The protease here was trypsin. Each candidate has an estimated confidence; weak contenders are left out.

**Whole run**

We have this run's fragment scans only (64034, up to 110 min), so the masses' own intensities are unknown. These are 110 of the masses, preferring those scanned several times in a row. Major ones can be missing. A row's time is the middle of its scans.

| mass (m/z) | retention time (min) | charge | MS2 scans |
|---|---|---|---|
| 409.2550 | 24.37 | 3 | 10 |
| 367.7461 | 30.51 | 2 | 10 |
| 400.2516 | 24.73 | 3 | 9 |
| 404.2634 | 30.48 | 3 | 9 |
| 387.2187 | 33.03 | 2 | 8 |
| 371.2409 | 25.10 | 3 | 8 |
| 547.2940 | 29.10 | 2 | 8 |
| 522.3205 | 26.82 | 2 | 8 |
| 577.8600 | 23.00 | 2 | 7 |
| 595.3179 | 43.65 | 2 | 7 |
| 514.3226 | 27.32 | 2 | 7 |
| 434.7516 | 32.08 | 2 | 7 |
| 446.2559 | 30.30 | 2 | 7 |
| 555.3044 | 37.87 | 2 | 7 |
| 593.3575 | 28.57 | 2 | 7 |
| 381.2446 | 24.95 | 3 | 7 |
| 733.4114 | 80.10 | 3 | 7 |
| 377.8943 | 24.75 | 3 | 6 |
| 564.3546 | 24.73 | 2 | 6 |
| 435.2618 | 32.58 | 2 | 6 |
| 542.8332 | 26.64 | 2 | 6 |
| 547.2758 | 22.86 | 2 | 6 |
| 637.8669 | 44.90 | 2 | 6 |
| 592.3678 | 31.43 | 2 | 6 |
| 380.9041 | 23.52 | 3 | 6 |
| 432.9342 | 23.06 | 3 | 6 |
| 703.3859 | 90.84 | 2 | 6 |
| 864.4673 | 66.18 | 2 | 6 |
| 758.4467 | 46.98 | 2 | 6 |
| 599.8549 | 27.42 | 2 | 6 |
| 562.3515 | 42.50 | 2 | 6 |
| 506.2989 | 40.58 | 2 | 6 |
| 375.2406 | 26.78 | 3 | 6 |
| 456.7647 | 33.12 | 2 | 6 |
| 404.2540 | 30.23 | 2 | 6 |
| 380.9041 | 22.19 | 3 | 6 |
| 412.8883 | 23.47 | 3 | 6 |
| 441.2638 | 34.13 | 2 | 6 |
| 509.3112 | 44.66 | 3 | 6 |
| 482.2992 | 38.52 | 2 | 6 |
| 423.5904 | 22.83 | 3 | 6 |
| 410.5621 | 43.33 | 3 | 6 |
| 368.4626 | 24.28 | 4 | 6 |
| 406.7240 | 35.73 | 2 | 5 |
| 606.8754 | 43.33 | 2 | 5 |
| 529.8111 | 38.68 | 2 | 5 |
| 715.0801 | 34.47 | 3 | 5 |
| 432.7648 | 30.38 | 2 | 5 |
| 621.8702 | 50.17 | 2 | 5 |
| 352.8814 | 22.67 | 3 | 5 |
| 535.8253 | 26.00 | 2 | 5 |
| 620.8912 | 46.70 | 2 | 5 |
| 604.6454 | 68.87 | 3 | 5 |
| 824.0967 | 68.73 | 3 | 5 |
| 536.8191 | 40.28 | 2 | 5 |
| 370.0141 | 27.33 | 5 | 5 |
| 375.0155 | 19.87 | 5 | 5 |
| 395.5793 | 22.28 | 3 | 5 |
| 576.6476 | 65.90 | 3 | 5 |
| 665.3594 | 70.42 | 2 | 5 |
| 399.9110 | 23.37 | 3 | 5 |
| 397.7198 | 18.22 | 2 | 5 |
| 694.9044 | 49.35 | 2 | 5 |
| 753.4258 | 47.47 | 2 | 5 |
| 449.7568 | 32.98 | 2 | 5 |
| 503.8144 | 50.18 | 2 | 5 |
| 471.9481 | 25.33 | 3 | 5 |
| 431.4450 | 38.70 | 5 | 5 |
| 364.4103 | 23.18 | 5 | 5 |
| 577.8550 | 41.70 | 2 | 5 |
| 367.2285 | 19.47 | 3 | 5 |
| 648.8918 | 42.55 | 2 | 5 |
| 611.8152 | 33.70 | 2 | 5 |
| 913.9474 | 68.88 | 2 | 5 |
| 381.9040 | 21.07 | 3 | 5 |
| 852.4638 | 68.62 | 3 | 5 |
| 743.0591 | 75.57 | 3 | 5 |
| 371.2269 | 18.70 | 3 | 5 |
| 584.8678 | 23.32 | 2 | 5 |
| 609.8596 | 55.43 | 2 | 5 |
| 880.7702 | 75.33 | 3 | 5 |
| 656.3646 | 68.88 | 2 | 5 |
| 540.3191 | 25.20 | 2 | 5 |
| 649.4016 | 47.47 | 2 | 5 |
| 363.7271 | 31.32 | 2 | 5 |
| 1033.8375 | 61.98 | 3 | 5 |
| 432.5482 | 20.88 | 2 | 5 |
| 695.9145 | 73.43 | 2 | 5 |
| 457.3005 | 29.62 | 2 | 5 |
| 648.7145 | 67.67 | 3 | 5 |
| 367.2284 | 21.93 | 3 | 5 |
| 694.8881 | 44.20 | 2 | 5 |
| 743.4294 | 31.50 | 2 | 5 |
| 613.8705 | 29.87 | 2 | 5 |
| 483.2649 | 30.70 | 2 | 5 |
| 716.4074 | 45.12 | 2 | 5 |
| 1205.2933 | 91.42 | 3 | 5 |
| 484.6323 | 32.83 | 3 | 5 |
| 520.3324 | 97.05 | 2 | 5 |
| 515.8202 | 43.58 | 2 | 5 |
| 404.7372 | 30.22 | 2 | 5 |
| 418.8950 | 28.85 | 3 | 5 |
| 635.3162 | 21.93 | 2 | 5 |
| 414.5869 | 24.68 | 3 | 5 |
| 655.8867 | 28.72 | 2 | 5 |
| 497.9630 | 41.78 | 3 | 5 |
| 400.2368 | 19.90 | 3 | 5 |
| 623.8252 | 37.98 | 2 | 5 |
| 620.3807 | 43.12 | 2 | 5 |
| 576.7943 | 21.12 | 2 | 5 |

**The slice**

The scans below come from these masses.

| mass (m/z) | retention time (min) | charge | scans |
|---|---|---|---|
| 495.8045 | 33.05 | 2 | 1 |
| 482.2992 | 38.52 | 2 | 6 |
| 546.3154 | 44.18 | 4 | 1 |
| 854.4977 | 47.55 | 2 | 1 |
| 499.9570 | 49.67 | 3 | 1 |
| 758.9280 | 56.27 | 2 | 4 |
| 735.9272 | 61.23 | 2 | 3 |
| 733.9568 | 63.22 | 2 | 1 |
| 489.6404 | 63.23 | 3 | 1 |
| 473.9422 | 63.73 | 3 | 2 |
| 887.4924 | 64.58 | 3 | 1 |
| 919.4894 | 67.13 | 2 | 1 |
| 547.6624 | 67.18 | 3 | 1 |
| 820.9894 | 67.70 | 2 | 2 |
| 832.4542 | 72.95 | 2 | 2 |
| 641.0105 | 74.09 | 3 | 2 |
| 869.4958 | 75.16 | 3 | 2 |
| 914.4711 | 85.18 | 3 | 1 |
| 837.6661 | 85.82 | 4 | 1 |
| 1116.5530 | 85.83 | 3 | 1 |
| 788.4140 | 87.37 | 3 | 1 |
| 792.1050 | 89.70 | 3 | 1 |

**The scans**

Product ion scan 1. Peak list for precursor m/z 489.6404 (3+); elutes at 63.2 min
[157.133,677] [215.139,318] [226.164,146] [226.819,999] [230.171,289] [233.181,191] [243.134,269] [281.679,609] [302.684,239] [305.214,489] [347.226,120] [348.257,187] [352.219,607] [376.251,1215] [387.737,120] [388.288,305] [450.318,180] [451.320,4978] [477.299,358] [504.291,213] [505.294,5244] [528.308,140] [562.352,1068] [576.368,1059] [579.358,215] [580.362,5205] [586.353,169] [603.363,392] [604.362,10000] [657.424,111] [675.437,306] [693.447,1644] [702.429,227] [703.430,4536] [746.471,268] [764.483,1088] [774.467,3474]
What each peak is: y1 (451.32); y1^2 (226.16); y2 (580.36); y3 (693.45); y3^2 (347.23); y4 (764.48); b1 (376.25); b2 (505.29); b3 (604.36); b4 (703.43); b5 (774.47); y2-H2O (562.35); y2-H2O^2 (281.68); y3-H2O (675.44); y4-H2O (746.47); b3-H2O (586.35); a1 (348.26); a2 (477.30); a3 (576.37); int LE-CO (215.14); int LE (243.13); cleaved tag (305.21)
ID: [TMTpro]-AEVVALEK[TMTpro]
Chance of being right: 99%

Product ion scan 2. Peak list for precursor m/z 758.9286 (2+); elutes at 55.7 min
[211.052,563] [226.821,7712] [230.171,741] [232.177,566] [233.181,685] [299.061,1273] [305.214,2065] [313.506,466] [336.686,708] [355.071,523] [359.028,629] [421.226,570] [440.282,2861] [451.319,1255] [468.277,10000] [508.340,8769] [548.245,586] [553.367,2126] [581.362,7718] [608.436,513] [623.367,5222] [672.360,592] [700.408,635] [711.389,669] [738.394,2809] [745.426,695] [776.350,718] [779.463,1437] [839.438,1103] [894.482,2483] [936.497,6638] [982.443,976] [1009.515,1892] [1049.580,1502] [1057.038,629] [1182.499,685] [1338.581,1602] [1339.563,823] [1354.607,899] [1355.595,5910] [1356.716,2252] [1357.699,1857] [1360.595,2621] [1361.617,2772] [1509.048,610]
What each peak is: y1 (451.32); y2 (508.34); y3 (623.37); y4 (738.39); y5 (839.44); y6 (936.50); y7 (1049.58); b1 (468.28); b2 (581.36); b4 (779.46); b5 (894.48); b6 (1009.52); a1 (440.28); a2 (553.37); cleaved tag (305.21)
ID: [TMTpro]-YLPTDN[Deamidated]GK[TMTpro]
Chance of being right: 99%

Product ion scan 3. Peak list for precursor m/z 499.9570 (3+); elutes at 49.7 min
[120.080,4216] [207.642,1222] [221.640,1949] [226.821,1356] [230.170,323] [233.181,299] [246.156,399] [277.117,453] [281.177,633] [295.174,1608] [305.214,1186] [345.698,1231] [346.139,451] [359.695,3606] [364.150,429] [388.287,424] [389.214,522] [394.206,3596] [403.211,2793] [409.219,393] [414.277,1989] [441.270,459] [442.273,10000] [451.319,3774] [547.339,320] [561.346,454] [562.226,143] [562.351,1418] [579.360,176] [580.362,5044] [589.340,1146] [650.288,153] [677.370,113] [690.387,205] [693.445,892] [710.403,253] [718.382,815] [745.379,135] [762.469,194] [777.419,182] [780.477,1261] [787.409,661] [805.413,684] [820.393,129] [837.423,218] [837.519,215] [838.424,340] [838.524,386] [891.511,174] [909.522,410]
What each peak is: y1 (451.32); y2 (580.36); y3 (693.45); y4 (780.48); y5 (909.52); b1 (442.27); b1^2 (221.64); b2 (589.34); b2^2 (295.17); b3 (718.38); b3^2 (359.70); b4 (805.41); b4^2 (403.21); y2-H2O (562.35); y4-H2O (762.47); y5-H2O (891.51); b4-H2O (787.41); b4-H2O^2 (394.21); a1 (414.28); a2 (561.35); a3 (690.39); a4 (777.42); int FE (277.12); int FES-H2O (346.14); int FES (364.15); imm F (120.08); cleaved tag (305.21)
ID: [TMTpro]-HFESIEK[TMTpro]
Chance of being right: 99%

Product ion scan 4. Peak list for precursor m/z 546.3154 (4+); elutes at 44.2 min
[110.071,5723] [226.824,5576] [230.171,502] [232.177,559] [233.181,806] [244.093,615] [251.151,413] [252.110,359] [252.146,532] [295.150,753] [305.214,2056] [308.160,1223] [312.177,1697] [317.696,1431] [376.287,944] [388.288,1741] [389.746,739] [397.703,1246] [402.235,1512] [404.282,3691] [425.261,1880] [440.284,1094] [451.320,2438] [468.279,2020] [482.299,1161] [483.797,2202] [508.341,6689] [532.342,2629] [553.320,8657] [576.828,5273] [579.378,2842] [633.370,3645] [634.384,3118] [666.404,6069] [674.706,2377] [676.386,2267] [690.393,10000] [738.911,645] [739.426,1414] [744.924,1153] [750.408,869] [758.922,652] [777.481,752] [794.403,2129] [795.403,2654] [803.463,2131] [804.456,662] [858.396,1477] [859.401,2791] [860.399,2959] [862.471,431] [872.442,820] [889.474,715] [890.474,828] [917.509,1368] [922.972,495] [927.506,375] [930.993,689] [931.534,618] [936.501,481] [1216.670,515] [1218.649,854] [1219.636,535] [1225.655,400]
What each peak is: y2 (312.18); y3 (425.26); y4 (553.32); y5 (666.40); y6 (803.46); y6^2 (402.24); y7 (917.51); b3^2 (483.80); b5^2 (576.83); b6^2 (633.37); b7^2 (690.39); b8^2 (758.92); y2-NH3 (295.15); b8-NH3^2 (750.41); int HI (251.15); int NH (252.11); imm H (110.07); cleaved tag (305.21)
ID: [TMTpro]-NDK[TMTpro]GELNHIQIHR
Chance of being right: 99%

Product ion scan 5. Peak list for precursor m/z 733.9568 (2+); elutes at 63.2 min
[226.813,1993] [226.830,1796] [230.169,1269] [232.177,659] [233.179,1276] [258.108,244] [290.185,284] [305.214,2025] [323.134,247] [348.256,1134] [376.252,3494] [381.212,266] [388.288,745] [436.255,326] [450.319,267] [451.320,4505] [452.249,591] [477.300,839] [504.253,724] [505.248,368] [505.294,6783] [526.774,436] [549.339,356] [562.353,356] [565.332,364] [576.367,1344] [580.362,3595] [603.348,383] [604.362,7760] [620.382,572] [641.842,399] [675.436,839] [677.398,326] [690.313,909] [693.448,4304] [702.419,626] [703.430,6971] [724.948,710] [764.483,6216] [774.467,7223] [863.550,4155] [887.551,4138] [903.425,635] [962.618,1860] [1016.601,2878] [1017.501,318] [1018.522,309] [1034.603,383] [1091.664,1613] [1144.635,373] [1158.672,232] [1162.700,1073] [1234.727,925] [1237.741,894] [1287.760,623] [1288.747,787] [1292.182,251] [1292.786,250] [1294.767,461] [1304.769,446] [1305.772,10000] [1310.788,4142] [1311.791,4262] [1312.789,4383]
Same neutral mass as scan 1, at another charge and at about the same time. Shared peaks include that scan's b2, b3, b4, b5, y1, y2, y3 and y4.
What each peak is: y1 (451.32); y2 (580.36); y3 (693.45); y4 (764.48); y5 (863.55); y6 (962.62); y7 (1091.66); b1 (376.25); b2 (505.29); b3 (604.36); b4 (703.43); b5 (774.47); b6 (887.55); b7 (1016.60); y2-H2O (562.35); y3-H2O (675.44); a1 (348.26); a2 (477.30); a3 (576.37); precursor-H2O^2 (724.95); cleaved tag (305.21)
ID: [TMTpro]-AEVVALEK[TMTpro]
Chance of being right: 99%

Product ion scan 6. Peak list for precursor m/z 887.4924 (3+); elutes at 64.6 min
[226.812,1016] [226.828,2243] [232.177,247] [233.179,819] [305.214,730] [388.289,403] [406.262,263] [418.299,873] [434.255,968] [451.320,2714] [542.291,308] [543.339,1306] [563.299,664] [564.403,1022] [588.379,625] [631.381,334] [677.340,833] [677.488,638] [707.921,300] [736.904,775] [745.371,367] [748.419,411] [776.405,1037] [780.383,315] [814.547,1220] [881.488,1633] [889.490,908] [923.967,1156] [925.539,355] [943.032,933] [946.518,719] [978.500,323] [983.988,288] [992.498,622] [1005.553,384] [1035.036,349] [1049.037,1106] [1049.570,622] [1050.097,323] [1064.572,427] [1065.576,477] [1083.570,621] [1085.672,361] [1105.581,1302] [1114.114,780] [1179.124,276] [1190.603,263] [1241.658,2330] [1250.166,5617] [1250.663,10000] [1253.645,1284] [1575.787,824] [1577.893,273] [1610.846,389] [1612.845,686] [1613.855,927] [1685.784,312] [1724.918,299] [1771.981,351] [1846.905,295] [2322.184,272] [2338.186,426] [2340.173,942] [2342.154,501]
What each peak is: y1 (451.32); y2 (564.40); y3 (677.49); y4 (814.55); y6 (1085.67); y6^2 (543.34); y9^2 (707.92); y10 (1577.89); y12 (1771.98); y13^2 (943.03); y16^2 (1114.11); b1 (434.26); b2 (563.30); b3 (677.34); b4 (776.41); b5 (889.49); b6 (946.52); b7 (1083.57); b7^2 (542.29); b11 (1575.79); b13 (1846.91); b13^2 (923.97); b14^2 (992.50); b15^2 (1049.04); b16^2 (1105.58); b7-H2O (1065.58); b14-NH3^2 (983.99); a1 (406.26); a4 (748.42); precursor-H2O^3 (881.49); cleaved tag (305.21)
ID: [TMTpro]-EENVIGHYITDRDHIIK[TMTpro]
Chance of being right: 99%

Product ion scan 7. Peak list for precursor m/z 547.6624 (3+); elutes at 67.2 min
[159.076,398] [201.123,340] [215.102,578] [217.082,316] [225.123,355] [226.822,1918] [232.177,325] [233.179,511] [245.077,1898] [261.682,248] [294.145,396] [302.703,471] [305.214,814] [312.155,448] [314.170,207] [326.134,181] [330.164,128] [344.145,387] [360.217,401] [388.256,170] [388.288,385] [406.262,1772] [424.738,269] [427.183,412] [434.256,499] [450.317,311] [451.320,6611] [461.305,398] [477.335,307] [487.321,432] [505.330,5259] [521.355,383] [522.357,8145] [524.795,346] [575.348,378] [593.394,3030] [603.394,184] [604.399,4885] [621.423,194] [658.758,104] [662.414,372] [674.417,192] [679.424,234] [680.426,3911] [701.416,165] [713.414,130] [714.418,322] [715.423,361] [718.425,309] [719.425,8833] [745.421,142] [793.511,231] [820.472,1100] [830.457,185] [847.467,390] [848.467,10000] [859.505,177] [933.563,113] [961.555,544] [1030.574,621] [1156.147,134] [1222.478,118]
What each peak is: y1 (451.32); y2 (522.36); y2^2 (261.68); y3 (593.39); y4 (680.43); y5 (793.51); b1 (406.26); b2 (505.33); b3 (604.40); b4 (719.43); b5 (848.47); b6 (961.56); y4-H2O (662.41); y5-H2O^2 (388.26); b2-H2O (487.32); b4-H2O (701.42); b5-H2O (830.46); b7-H2O (1030.57); a2 (477.34); a5 (820.47); a6 (933.56); int SA (159.08); int LS (201.12); int VD (215.10); int DE-CO (217.08); int DE (245.08); int ELS-H2O (312.16); int VVD (314.17); int VDE-H2O (326.13); int ELS (330.16); int VDE (344.15); cleaved tag (305.21)
ID: [TMTpro]-TVVDELSAAK[TMTpro]
Chance of being right: 99%

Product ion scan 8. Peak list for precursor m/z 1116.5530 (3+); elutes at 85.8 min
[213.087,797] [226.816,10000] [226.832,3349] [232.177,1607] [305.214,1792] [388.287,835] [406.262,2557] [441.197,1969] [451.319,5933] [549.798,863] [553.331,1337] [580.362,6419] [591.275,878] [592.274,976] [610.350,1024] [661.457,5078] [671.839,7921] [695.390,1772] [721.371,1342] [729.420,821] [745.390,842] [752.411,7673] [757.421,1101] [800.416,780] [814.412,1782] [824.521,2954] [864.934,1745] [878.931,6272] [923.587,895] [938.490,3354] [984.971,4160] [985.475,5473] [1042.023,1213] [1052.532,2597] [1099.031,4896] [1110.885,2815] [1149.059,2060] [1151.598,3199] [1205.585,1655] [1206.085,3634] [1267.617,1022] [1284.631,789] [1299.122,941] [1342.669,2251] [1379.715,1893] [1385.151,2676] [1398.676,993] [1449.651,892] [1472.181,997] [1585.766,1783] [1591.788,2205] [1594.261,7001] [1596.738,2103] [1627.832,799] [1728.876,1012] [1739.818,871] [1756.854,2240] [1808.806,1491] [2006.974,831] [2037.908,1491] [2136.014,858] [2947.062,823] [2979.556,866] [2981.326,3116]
What each peak is: y1 (451.32); y2 (580.36); y3 (695.39); y4 (752.41); y5 (938.49); y6 (1052.53); y7 (1151.60); y9 (1379.72); y11 (1591.79); y19^2 (1267.62); b1 (406.26); b2 (553.33); b3 (610.35); b4 (757.42); b8^2 (549.80); b10 (1342.67); b10^2 (671.84); b11^2 (721.37); b12 (1627.83); b12^2 (814.41); b13 (1756.85); b13^2 (878.93); b15^2 (984.97); b17^2 (1099.03); b19^2 (1205.59); b13-NH3 (1739.82); a4 (729.42); precursor-NH3^3 (1110.89); int PD (213.09); int PDLD (441.20); cleaved tag (305.21); b15^2+i (985.48); b19^2+i (1206.09)
ID: [TMTpro]-TFGFGAGREDVWEPDLDVNWGDEK[TMTpro]
Chance of being right: 99%

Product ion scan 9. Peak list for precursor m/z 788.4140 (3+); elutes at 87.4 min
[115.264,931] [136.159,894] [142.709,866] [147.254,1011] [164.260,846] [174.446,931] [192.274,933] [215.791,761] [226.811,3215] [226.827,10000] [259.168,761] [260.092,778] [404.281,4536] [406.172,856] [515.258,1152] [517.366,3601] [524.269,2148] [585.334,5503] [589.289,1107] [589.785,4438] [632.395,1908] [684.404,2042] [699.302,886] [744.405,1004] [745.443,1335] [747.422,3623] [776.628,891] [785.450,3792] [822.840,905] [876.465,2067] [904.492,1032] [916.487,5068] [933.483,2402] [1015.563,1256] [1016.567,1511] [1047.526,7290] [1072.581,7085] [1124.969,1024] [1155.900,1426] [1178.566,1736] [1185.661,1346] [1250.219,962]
What each peak is: y5 (585.33); y6 (684.40); y7 (785.45); y8 (916.49); y9 (1015.56); y10 (1072.58); y11 (1185.66); b1 (404.28); b2 (517.37); b3 (632.40); b4 (747.42); b5 (876.47); b6 (933.48); b7 (1047.53); b8 (1178.57); y9+i (1016.57)
ID: [TMTpro]-VIDDEGNMLGVMTVPEALR
Chance of being right: 99%

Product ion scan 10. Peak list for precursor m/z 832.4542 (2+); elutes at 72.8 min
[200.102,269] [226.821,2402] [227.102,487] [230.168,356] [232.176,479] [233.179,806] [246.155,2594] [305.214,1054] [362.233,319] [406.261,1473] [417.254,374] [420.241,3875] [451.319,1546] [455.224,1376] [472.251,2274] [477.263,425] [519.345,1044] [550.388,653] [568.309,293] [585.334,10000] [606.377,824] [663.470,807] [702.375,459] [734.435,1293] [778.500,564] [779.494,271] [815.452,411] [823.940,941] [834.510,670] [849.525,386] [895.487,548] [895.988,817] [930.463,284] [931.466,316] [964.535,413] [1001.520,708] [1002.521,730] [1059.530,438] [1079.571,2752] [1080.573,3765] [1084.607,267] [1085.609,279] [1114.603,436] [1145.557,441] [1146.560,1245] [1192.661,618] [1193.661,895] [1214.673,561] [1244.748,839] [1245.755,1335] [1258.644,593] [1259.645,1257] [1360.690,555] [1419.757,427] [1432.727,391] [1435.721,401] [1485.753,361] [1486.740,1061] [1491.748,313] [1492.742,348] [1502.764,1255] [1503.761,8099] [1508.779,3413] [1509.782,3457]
What each peak is: y2 (246.16); y4 (472.25); y5 (585.33); y8 (930.46); y10 (1145.56); y11 (1258.64); b1 (406.26); b2 (519.35); b3 (606.38); b4 (734.44); b6 (964.54); b7 (1079.57); b8 (1192.66); y4-NH3 (455.22); y5-NH3 (568.31); precursor-NH3^2 (823.94); cleaved tag (305.21); y8+i (931.47); b8+i (1193.66)
ID: [TMTpro]-TLSQVMDIPEAR
Chance of being right: 99%

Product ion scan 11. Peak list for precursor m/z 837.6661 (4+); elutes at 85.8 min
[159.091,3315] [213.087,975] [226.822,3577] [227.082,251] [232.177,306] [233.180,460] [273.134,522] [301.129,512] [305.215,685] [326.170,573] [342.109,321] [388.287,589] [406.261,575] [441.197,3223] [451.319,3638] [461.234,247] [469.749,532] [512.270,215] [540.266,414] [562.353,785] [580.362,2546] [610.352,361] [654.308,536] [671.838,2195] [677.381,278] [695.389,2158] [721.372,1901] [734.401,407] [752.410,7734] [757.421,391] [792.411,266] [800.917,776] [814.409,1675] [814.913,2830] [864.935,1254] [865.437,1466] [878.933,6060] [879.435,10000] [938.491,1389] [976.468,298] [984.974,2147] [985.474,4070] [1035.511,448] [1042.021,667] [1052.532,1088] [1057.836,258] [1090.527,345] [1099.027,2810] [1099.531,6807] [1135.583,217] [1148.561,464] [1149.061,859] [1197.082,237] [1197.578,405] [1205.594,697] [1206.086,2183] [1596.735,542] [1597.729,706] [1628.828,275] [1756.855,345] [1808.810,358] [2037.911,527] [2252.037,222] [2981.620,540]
Same neutral mass as scan 8, in a different charge state and at about the same time. Recurring here: that scan's b17^2, b19^2, y1, y2, y3, y4, y5 and y6.
What each peak is: y1 (451.32); y2 (580.36); y3 (695.39); y4 (752.41); y5 (938.49); y5^2 (469.75); y6 (1052.53); b1 (406.26); b3 (610.35); b4 (757.42); b10^2 (671.84); b11^2 (721.37); b12^2 (814.41); b13 (1756.86); b13^2 (878.93); b15^2 (984.97); b17^2 (1099.03); b18^2 (1148.56); b19^2 (1205.59); y2-H2O (562.35); y3-H2O (677.38); y4-H2O (734.40); y5-NH3^2 (461.23); y6-NH3 (1035.51); b15-NH3^2 (976.47); b19-NH3^2 (1197.08); int PD (213.09); int NW-CO (273.13); int NW (301.13); int PDL (326.17); int PDLD (441.20); int PDLDV (540.27); int PDLDVN (654.31); imm W (159.09); cleaved tag (305.22); b12^2+i (814.91); b13^2+i (879.44); b15^2+i (985.47); b17^2+i (1099.53); b18^2+i (1149.06); b19-NH3^2+i (1197.58)
ID: [TMTpro]-TFGFGAGREDVWEPDLDVNWGDEK[TMTpro]
Chance of being right: 99%

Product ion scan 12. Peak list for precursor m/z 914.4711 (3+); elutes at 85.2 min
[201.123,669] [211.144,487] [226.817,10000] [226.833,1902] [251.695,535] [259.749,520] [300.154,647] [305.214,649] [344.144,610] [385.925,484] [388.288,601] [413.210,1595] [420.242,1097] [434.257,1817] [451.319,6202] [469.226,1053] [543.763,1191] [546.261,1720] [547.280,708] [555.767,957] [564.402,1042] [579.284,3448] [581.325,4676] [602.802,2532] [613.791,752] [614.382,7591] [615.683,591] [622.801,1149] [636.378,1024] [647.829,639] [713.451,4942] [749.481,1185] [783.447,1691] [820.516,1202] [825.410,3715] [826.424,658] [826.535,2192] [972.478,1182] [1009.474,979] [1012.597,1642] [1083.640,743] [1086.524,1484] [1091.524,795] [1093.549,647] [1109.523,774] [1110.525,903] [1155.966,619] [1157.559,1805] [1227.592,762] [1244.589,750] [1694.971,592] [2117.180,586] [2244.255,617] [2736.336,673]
What each peak is: y1 (451.32); y2 (614.38); y3 (713.45); y4 (826.54); y6 (1012.60); y7 (1083.64); b1 (434.26); b2 (581.33); b4 (825.41); b5 (972.48); b6 (1086.52); b7 (1157.56); b8 (1244.59); int SI (201.12); int GEI (300.15); int IDD (344.14); cleaved tag (305.21)
ID: [TMTpro]-EFPM[Oxidation]FNASIDDAAGEIVYK[TMTpro]
Chance of being right: 65%
Not ruled out: [TMTpro]-EFPM[Oxidation]FNASIDDAAGELVYK[TMTpro] (prob. 35%)
The sequence fits with Ile and with Leu.

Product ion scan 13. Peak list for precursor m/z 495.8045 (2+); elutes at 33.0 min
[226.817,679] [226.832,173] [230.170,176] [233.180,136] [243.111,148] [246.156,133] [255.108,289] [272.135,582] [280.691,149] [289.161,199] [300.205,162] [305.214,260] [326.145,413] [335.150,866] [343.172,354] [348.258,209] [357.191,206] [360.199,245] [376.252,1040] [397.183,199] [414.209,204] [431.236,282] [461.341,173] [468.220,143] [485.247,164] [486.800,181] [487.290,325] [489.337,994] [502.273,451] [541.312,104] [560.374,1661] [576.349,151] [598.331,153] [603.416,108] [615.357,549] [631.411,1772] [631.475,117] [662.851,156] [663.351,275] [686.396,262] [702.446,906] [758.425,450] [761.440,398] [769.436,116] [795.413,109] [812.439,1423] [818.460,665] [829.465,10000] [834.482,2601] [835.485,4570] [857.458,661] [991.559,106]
What each peak is: y2 (289.16); y3 (360.20); y4 (431.24); y5 (502.27); y6 (615.36); b1 (376.25); b2 (489.34); b3 (560.37); b4 (631.41); b5 (702.45); y2-NH3 (272.14); y3-NH3 (343.17); y4-NH3 (414.21); y5-NH3 (485.25); y6-NH3 (598.33); a1 (348.26); a2 (461.34); a4 (603.42); precursor-H2O^2 (486.80); precursor-NH3^2 (487.29); cleaved tag (305.21)
ID: [TMTpro]-AIAAANR
Chance of being right: 99%

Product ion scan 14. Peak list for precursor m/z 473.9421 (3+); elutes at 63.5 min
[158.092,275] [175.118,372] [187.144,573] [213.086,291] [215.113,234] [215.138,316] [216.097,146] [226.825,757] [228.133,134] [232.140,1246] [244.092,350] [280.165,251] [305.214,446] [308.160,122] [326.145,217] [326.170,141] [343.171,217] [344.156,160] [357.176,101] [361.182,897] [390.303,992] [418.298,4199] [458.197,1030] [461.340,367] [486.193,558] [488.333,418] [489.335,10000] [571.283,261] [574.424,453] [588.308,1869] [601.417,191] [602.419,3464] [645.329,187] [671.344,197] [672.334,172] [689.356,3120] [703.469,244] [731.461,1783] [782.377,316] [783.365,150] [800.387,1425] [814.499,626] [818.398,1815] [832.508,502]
What each peak is: y1 (175.12); y2 (232.14); y3 (361.18); y5 (588.31); y6 (689.36); y7 (818.40); b1 (418.30); b2 (489.34); b3 (602.42); b4 (731.46); b5 (832.51); y1-NH3 (158.09); y2-NH3 (215.11); y3-H2O (343.17); y3-NH3 (344.16); y4-NH3 (458.20); y5-NH3 (571.28); y6-H2O (671.34); y6-NH3 (672.33); y7-H2O (800.39); b5-H2O (814.50); a1 (390.30); a2 (461.34); a3 (574.42); a4 (703.47); int TL-CO (187.14); int TL (215.14); int NE-CO (216.10); int LN (228.13); int NE (244.09); int LNE (357.18); cleaved tag (305.21)
ID: [TMTpro]-IAIETLNEGR
Chance of being right: 99%

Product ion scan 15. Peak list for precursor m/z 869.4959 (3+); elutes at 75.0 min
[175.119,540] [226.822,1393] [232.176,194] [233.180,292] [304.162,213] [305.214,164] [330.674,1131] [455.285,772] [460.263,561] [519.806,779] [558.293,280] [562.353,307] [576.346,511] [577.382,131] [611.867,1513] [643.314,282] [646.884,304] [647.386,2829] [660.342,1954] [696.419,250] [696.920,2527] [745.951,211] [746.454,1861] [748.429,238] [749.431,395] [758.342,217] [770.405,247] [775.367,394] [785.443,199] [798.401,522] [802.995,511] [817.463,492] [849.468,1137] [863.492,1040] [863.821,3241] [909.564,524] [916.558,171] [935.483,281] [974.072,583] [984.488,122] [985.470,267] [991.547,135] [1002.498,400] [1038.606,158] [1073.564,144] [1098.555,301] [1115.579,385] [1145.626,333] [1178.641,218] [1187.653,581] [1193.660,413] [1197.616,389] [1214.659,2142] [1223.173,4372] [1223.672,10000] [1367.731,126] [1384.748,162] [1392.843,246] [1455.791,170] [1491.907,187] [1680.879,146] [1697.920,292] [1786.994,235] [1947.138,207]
What each peak is: y1 (175.12); y2 (304.16); y3 (460.26); y5 (660.34); y5^2 (330.67); y6 (775.37); y8 (1002.50); y9 (1115.58); y9^2 (558.29); y12 (1384.75); y13 (1455.79); y15 (1697.92); y15^2 (849.47); y17^2 (935.48); b3 (909.56); b3^2 (455.29); b4 (1038.61); b4^2 (519.81); b5^2 (576.35); b6^2 (611.87); b7^2 (647.39); b8 (1392.84); b8^2 (696.92); b9 (1491.91); b9^2 (746.45); b10^2 (803.00); b12^2 (916.56); b13 (1947.14); b13^2 (974.07); y5-NH3 (643.31); y6-NH3 (758.34); y8-H2O (984.49); y8-NH3 (985.47); y9-NH3 (1098.56); y10-NH3 (1197.62); y12-NH3 (1367.73); y15-NH3 (1680.88); precursor-H2O^3 (863.49); precursor-NH3^3 (863.82); cleaved tag (305.21)
ID: [TMTpro]-K[TMTpro]GDEIAAVVLQVDAERER
Chance of being right: 99%

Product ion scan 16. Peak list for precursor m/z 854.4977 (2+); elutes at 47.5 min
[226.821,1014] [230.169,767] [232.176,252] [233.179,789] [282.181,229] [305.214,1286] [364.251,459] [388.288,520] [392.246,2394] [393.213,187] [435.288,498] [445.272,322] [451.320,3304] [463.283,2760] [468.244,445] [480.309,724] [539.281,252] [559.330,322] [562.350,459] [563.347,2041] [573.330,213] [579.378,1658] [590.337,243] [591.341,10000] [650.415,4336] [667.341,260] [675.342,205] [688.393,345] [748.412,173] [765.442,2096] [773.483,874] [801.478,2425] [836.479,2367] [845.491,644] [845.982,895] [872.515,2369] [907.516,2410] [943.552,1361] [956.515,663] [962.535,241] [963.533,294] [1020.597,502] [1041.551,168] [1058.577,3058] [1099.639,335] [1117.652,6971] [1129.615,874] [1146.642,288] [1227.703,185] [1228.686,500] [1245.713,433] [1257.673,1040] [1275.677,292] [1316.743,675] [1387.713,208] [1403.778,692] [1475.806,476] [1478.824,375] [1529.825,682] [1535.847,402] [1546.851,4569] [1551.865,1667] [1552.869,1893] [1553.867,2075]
What each peak is: y1 (451.32); y2 (579.38); y3 (650.42); y4 (765.44); y5 (836.48); y6 (907.52); y7 (1020.60); y8 (1117.65); y8^2 (559.33); y9 (1245.71); y10 (1316.74); b1 (392.25); b2 (463.28); b3 (591.34); b4 (688.39); b5 (801.48); b6 (872.52); b7 (943.55); b8 (1058.58); b9 (1129.62); b10 (1257.67); y2-NH3 (562.35); y4-NH3 (748.41); y8-H2O (1099.64); y9-H2O (1227.70); y9-NH3 (1228.69); b2-H2O (445.27); b3-H2O (573.33); b8-NH3 (1041.55); a1 (364.25); a2 (435.29); a3 (563.35); a5 (773.48); precursor-H2O^2 (845.49); precursor-NH3^2 (845.98); int PLA (282.18); int PLAAD (468.24); int PLAADA (539.28); cleaved tag (305.21)
ID: [TMTpro]-SAQPLAADAQK[TMTpro]
Chance of being right: 99%

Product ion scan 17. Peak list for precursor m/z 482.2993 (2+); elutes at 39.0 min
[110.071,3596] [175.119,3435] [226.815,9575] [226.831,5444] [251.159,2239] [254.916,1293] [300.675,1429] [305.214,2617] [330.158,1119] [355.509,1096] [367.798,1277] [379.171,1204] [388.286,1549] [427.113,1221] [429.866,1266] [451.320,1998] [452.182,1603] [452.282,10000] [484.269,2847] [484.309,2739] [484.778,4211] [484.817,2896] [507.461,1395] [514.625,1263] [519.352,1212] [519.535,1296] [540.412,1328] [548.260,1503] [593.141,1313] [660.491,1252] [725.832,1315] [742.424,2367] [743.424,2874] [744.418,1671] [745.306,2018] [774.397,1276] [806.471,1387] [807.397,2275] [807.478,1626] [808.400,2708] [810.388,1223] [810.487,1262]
What each peak is: no ion series assigned
ID: none found

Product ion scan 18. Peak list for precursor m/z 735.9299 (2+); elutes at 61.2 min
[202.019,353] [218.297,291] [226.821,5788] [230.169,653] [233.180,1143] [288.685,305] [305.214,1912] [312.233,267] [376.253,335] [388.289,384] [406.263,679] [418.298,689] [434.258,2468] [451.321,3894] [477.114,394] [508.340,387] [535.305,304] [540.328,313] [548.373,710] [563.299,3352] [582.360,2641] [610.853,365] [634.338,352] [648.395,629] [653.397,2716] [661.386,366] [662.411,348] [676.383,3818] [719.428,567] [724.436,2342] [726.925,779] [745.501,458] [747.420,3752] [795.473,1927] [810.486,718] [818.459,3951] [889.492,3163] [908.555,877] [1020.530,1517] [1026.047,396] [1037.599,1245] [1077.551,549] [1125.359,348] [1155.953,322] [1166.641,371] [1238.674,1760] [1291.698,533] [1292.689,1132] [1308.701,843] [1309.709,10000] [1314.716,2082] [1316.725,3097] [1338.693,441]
What each peak is: y1 (451.32); y2 (582.36); y3 (653.40); y4 (724.44); y5 (795.47); y6 (908.56); y7 (1037.60); b1 (434.26); b2 (563.30); b3 (676.38); b4 (747.42); b5 (818.46); b6 (889.49); b7 (1020.53); a1 (406.26); a2 (535.31); a4 (719.43); precursor-H2O^2 (726.93); cleaved tag (305.21)
ID: [TMTpro]-EELAAAMK[TMTpro]
Chance of being right: 90%
Not ruled out: [TMTpro]-EEIAAAMK[TMTpro] (prob. 5%)
The sequence fits with Ile and with Leu.

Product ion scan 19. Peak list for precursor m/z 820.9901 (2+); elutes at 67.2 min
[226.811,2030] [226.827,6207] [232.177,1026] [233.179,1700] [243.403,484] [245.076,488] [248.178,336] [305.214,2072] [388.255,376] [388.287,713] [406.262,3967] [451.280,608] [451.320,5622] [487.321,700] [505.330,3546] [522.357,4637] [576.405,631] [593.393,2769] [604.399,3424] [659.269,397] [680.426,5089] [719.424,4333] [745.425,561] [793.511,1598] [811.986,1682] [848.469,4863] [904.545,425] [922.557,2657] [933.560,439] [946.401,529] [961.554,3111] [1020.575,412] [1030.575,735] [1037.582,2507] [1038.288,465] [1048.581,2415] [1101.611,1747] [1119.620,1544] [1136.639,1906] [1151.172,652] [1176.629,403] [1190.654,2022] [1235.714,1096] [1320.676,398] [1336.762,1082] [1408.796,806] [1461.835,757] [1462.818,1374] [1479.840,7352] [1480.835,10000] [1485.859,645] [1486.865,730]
The same neutral mass as scan 7, in a different charge state and at about the same time. Shared peaks include that scan's b4, b5, b6, y1, y2, y3, y4 and y5.
What each peak is: y1 (451.32); y2 (522.36); y3 (593.39); y4 (680.43); y5 (793.51); y6 (922.56); y7 (1037.58); y8 (1136.64); y9 (1235.71); b1 (406.26); b2 (505.33); b3 (604.40); b4 (719.42); b5 (848.47); b6 (961.55); b7 (1048.58); b8 (1119.62); b9 (1190.65); y5-H2O^2 (388.26); y6-H2O (904.55); b2-H2O (487.32); b7-H2O (1030.58); b8-H2O (1101.61); a3 (576.41); a6 (933.56); precursor-H2O^2 (811.99); int DE (245.08); cleaved tag (305.21)
ID: [TMTpro]-TVVDELSAAK[TMTpro]
Chance of being right: 99%

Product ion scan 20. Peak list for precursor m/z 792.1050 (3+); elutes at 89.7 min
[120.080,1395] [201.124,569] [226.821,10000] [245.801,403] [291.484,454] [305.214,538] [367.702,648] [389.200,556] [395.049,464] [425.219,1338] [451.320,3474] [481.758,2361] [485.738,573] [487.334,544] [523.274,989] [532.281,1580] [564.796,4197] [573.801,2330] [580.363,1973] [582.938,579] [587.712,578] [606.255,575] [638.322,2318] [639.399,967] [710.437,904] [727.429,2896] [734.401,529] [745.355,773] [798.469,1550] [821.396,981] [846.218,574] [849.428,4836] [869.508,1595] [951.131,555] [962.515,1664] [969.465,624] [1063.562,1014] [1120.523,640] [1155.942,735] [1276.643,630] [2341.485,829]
What each peak is: y1 (451.32); y2 (580.36); y3 (727.43); y4 (798.47); y5 (869.51); b5 (734.40); b6 (849.43); b7 (962.52); b8 (1063.56); imm F (120.08); cleaved tag (305.21)
ID: [TMTpro]-ATADADLTTEVIAAFEK[TMTpro]
Chance of being right: 99%

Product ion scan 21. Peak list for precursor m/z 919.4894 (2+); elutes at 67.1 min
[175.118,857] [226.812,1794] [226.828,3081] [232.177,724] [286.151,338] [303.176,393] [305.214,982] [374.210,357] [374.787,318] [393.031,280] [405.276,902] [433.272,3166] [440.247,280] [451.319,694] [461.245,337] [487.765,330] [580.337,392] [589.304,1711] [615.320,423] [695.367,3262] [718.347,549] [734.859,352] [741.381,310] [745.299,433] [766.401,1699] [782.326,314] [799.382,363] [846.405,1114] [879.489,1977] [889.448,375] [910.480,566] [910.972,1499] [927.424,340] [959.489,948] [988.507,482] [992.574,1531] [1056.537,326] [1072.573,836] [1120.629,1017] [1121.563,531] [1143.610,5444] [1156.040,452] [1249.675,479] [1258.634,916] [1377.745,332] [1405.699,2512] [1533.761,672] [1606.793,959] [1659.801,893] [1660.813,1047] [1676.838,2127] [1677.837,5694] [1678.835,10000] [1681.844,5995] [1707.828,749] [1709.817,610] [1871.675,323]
What each peak is: y1 (175.12); y2 (303.18); y3 (374.21); y4 (461.25); y5 (589.30); y6 (718.35); y7 (846.41); y8 (959.49); y9 (1072.57); y10 (1143.61); y11 (1258.63); y12 (1405.70); b1 (433.27); b2 (580.34); b3 (695.37); b4 (766.40); b5 (879.49); b6 (992.57); b7 (1120.63); b8 (1249.68); y2-NH3 (286.15); a1 (405.28); precursor-H2O^2 (910.48); precursor-NH3^2 (910.97); cleaved tag (305.21)
ID: [TMTpro]-QFDALLQEQSAQR
Chance of being right: 99%

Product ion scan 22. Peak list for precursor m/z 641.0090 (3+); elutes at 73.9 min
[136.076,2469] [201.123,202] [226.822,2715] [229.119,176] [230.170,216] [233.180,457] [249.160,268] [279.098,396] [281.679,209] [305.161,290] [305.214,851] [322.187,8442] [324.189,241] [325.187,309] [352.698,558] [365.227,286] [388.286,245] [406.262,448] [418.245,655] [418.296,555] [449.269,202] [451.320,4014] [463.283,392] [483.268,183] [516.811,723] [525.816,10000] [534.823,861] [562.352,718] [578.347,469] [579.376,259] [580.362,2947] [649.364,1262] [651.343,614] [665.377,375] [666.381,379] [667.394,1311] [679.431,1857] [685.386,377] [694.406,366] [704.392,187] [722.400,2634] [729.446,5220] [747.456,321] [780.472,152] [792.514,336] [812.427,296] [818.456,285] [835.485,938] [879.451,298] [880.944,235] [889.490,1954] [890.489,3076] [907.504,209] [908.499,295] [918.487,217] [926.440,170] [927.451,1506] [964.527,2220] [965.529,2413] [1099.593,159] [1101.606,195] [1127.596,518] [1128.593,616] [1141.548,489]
What each peak is: y1 (451.32); y2 (580.36); y3 (667.39); y4 (780.47); b1 (406.26); b2 (463.28); b3 (649.36); b4 (812.43); b5 (927.45); b7 (1141.55); y2-H2O (562.35); y2-H2O^2 (281.68); imm Y (136.08); cleaved tag (305.21)
ID: [TMTpro]-TGWYDVDLSEK[TMTpro]
Chance of being right: 99%

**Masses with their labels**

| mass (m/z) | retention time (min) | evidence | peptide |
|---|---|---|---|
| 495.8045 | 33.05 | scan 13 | [TMTpro]-AIAAANR |
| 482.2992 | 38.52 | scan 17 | unknown |
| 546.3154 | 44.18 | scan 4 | [TMTpro]-NDK[TMTpro]GELNHIQIHR |
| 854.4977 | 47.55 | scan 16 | [TMTpro]-SAQPLAADAQK[TMTpro] |
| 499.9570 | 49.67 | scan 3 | [TMTpro]-HFESIEK[TMTpro] |
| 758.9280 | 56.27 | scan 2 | [TMTpro]-YLPTDN[Deamidated]GK[TMTpro] |
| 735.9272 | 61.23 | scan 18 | [TMTpro]-EELAAAMK[TMTpro] |
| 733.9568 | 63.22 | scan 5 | [TMTpro]-AEVVALEK[TMTpro] |
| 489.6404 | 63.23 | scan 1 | [TMTpro]-AEVVALEK[TMTpro] |
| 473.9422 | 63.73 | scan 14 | [TMTpro]-IAIETLNEGR |
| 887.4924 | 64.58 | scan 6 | [TMTpro]-EENVIGHYITDRDHIIK[TMTpro] |
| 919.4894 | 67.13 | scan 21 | [TMTpro]-QFDALLQEQSAQR |
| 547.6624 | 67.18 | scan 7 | [TMTpro]-TVVDELSAAK[TMTpro] |
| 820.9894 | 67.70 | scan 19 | [TMTpro]-TVVDELSAAK[TMTpro] |
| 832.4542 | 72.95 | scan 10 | [TMTpro]-TLSQVMDIPEAR |
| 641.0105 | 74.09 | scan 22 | [TMTpro]-TGWYDVDLSEK[TMTpro] |
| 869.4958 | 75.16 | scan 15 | [TMTpro]-K[TMTpro]GDEIAAVVLQVDAERER |
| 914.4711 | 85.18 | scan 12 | [TMTpro]-EFPM[Oxidation]FNASIDDAAGEIVYK[TMTpro] (I or L uncertain) |
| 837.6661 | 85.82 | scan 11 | [TMTpro]-TFGFGAGREDVWEPDLDVNWGDEK[TMTpro] |
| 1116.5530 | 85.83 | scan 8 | [TMTpro]-TFGFGAGREDVWEPDLDVNWGDEK[TMTpro] |
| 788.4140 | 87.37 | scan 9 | [TMTpro]-VIDDEGNMLGVMTVPEALR |
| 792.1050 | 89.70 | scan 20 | [TMTpro]-ATADADLTTEVIAAFEK[TMTpro] |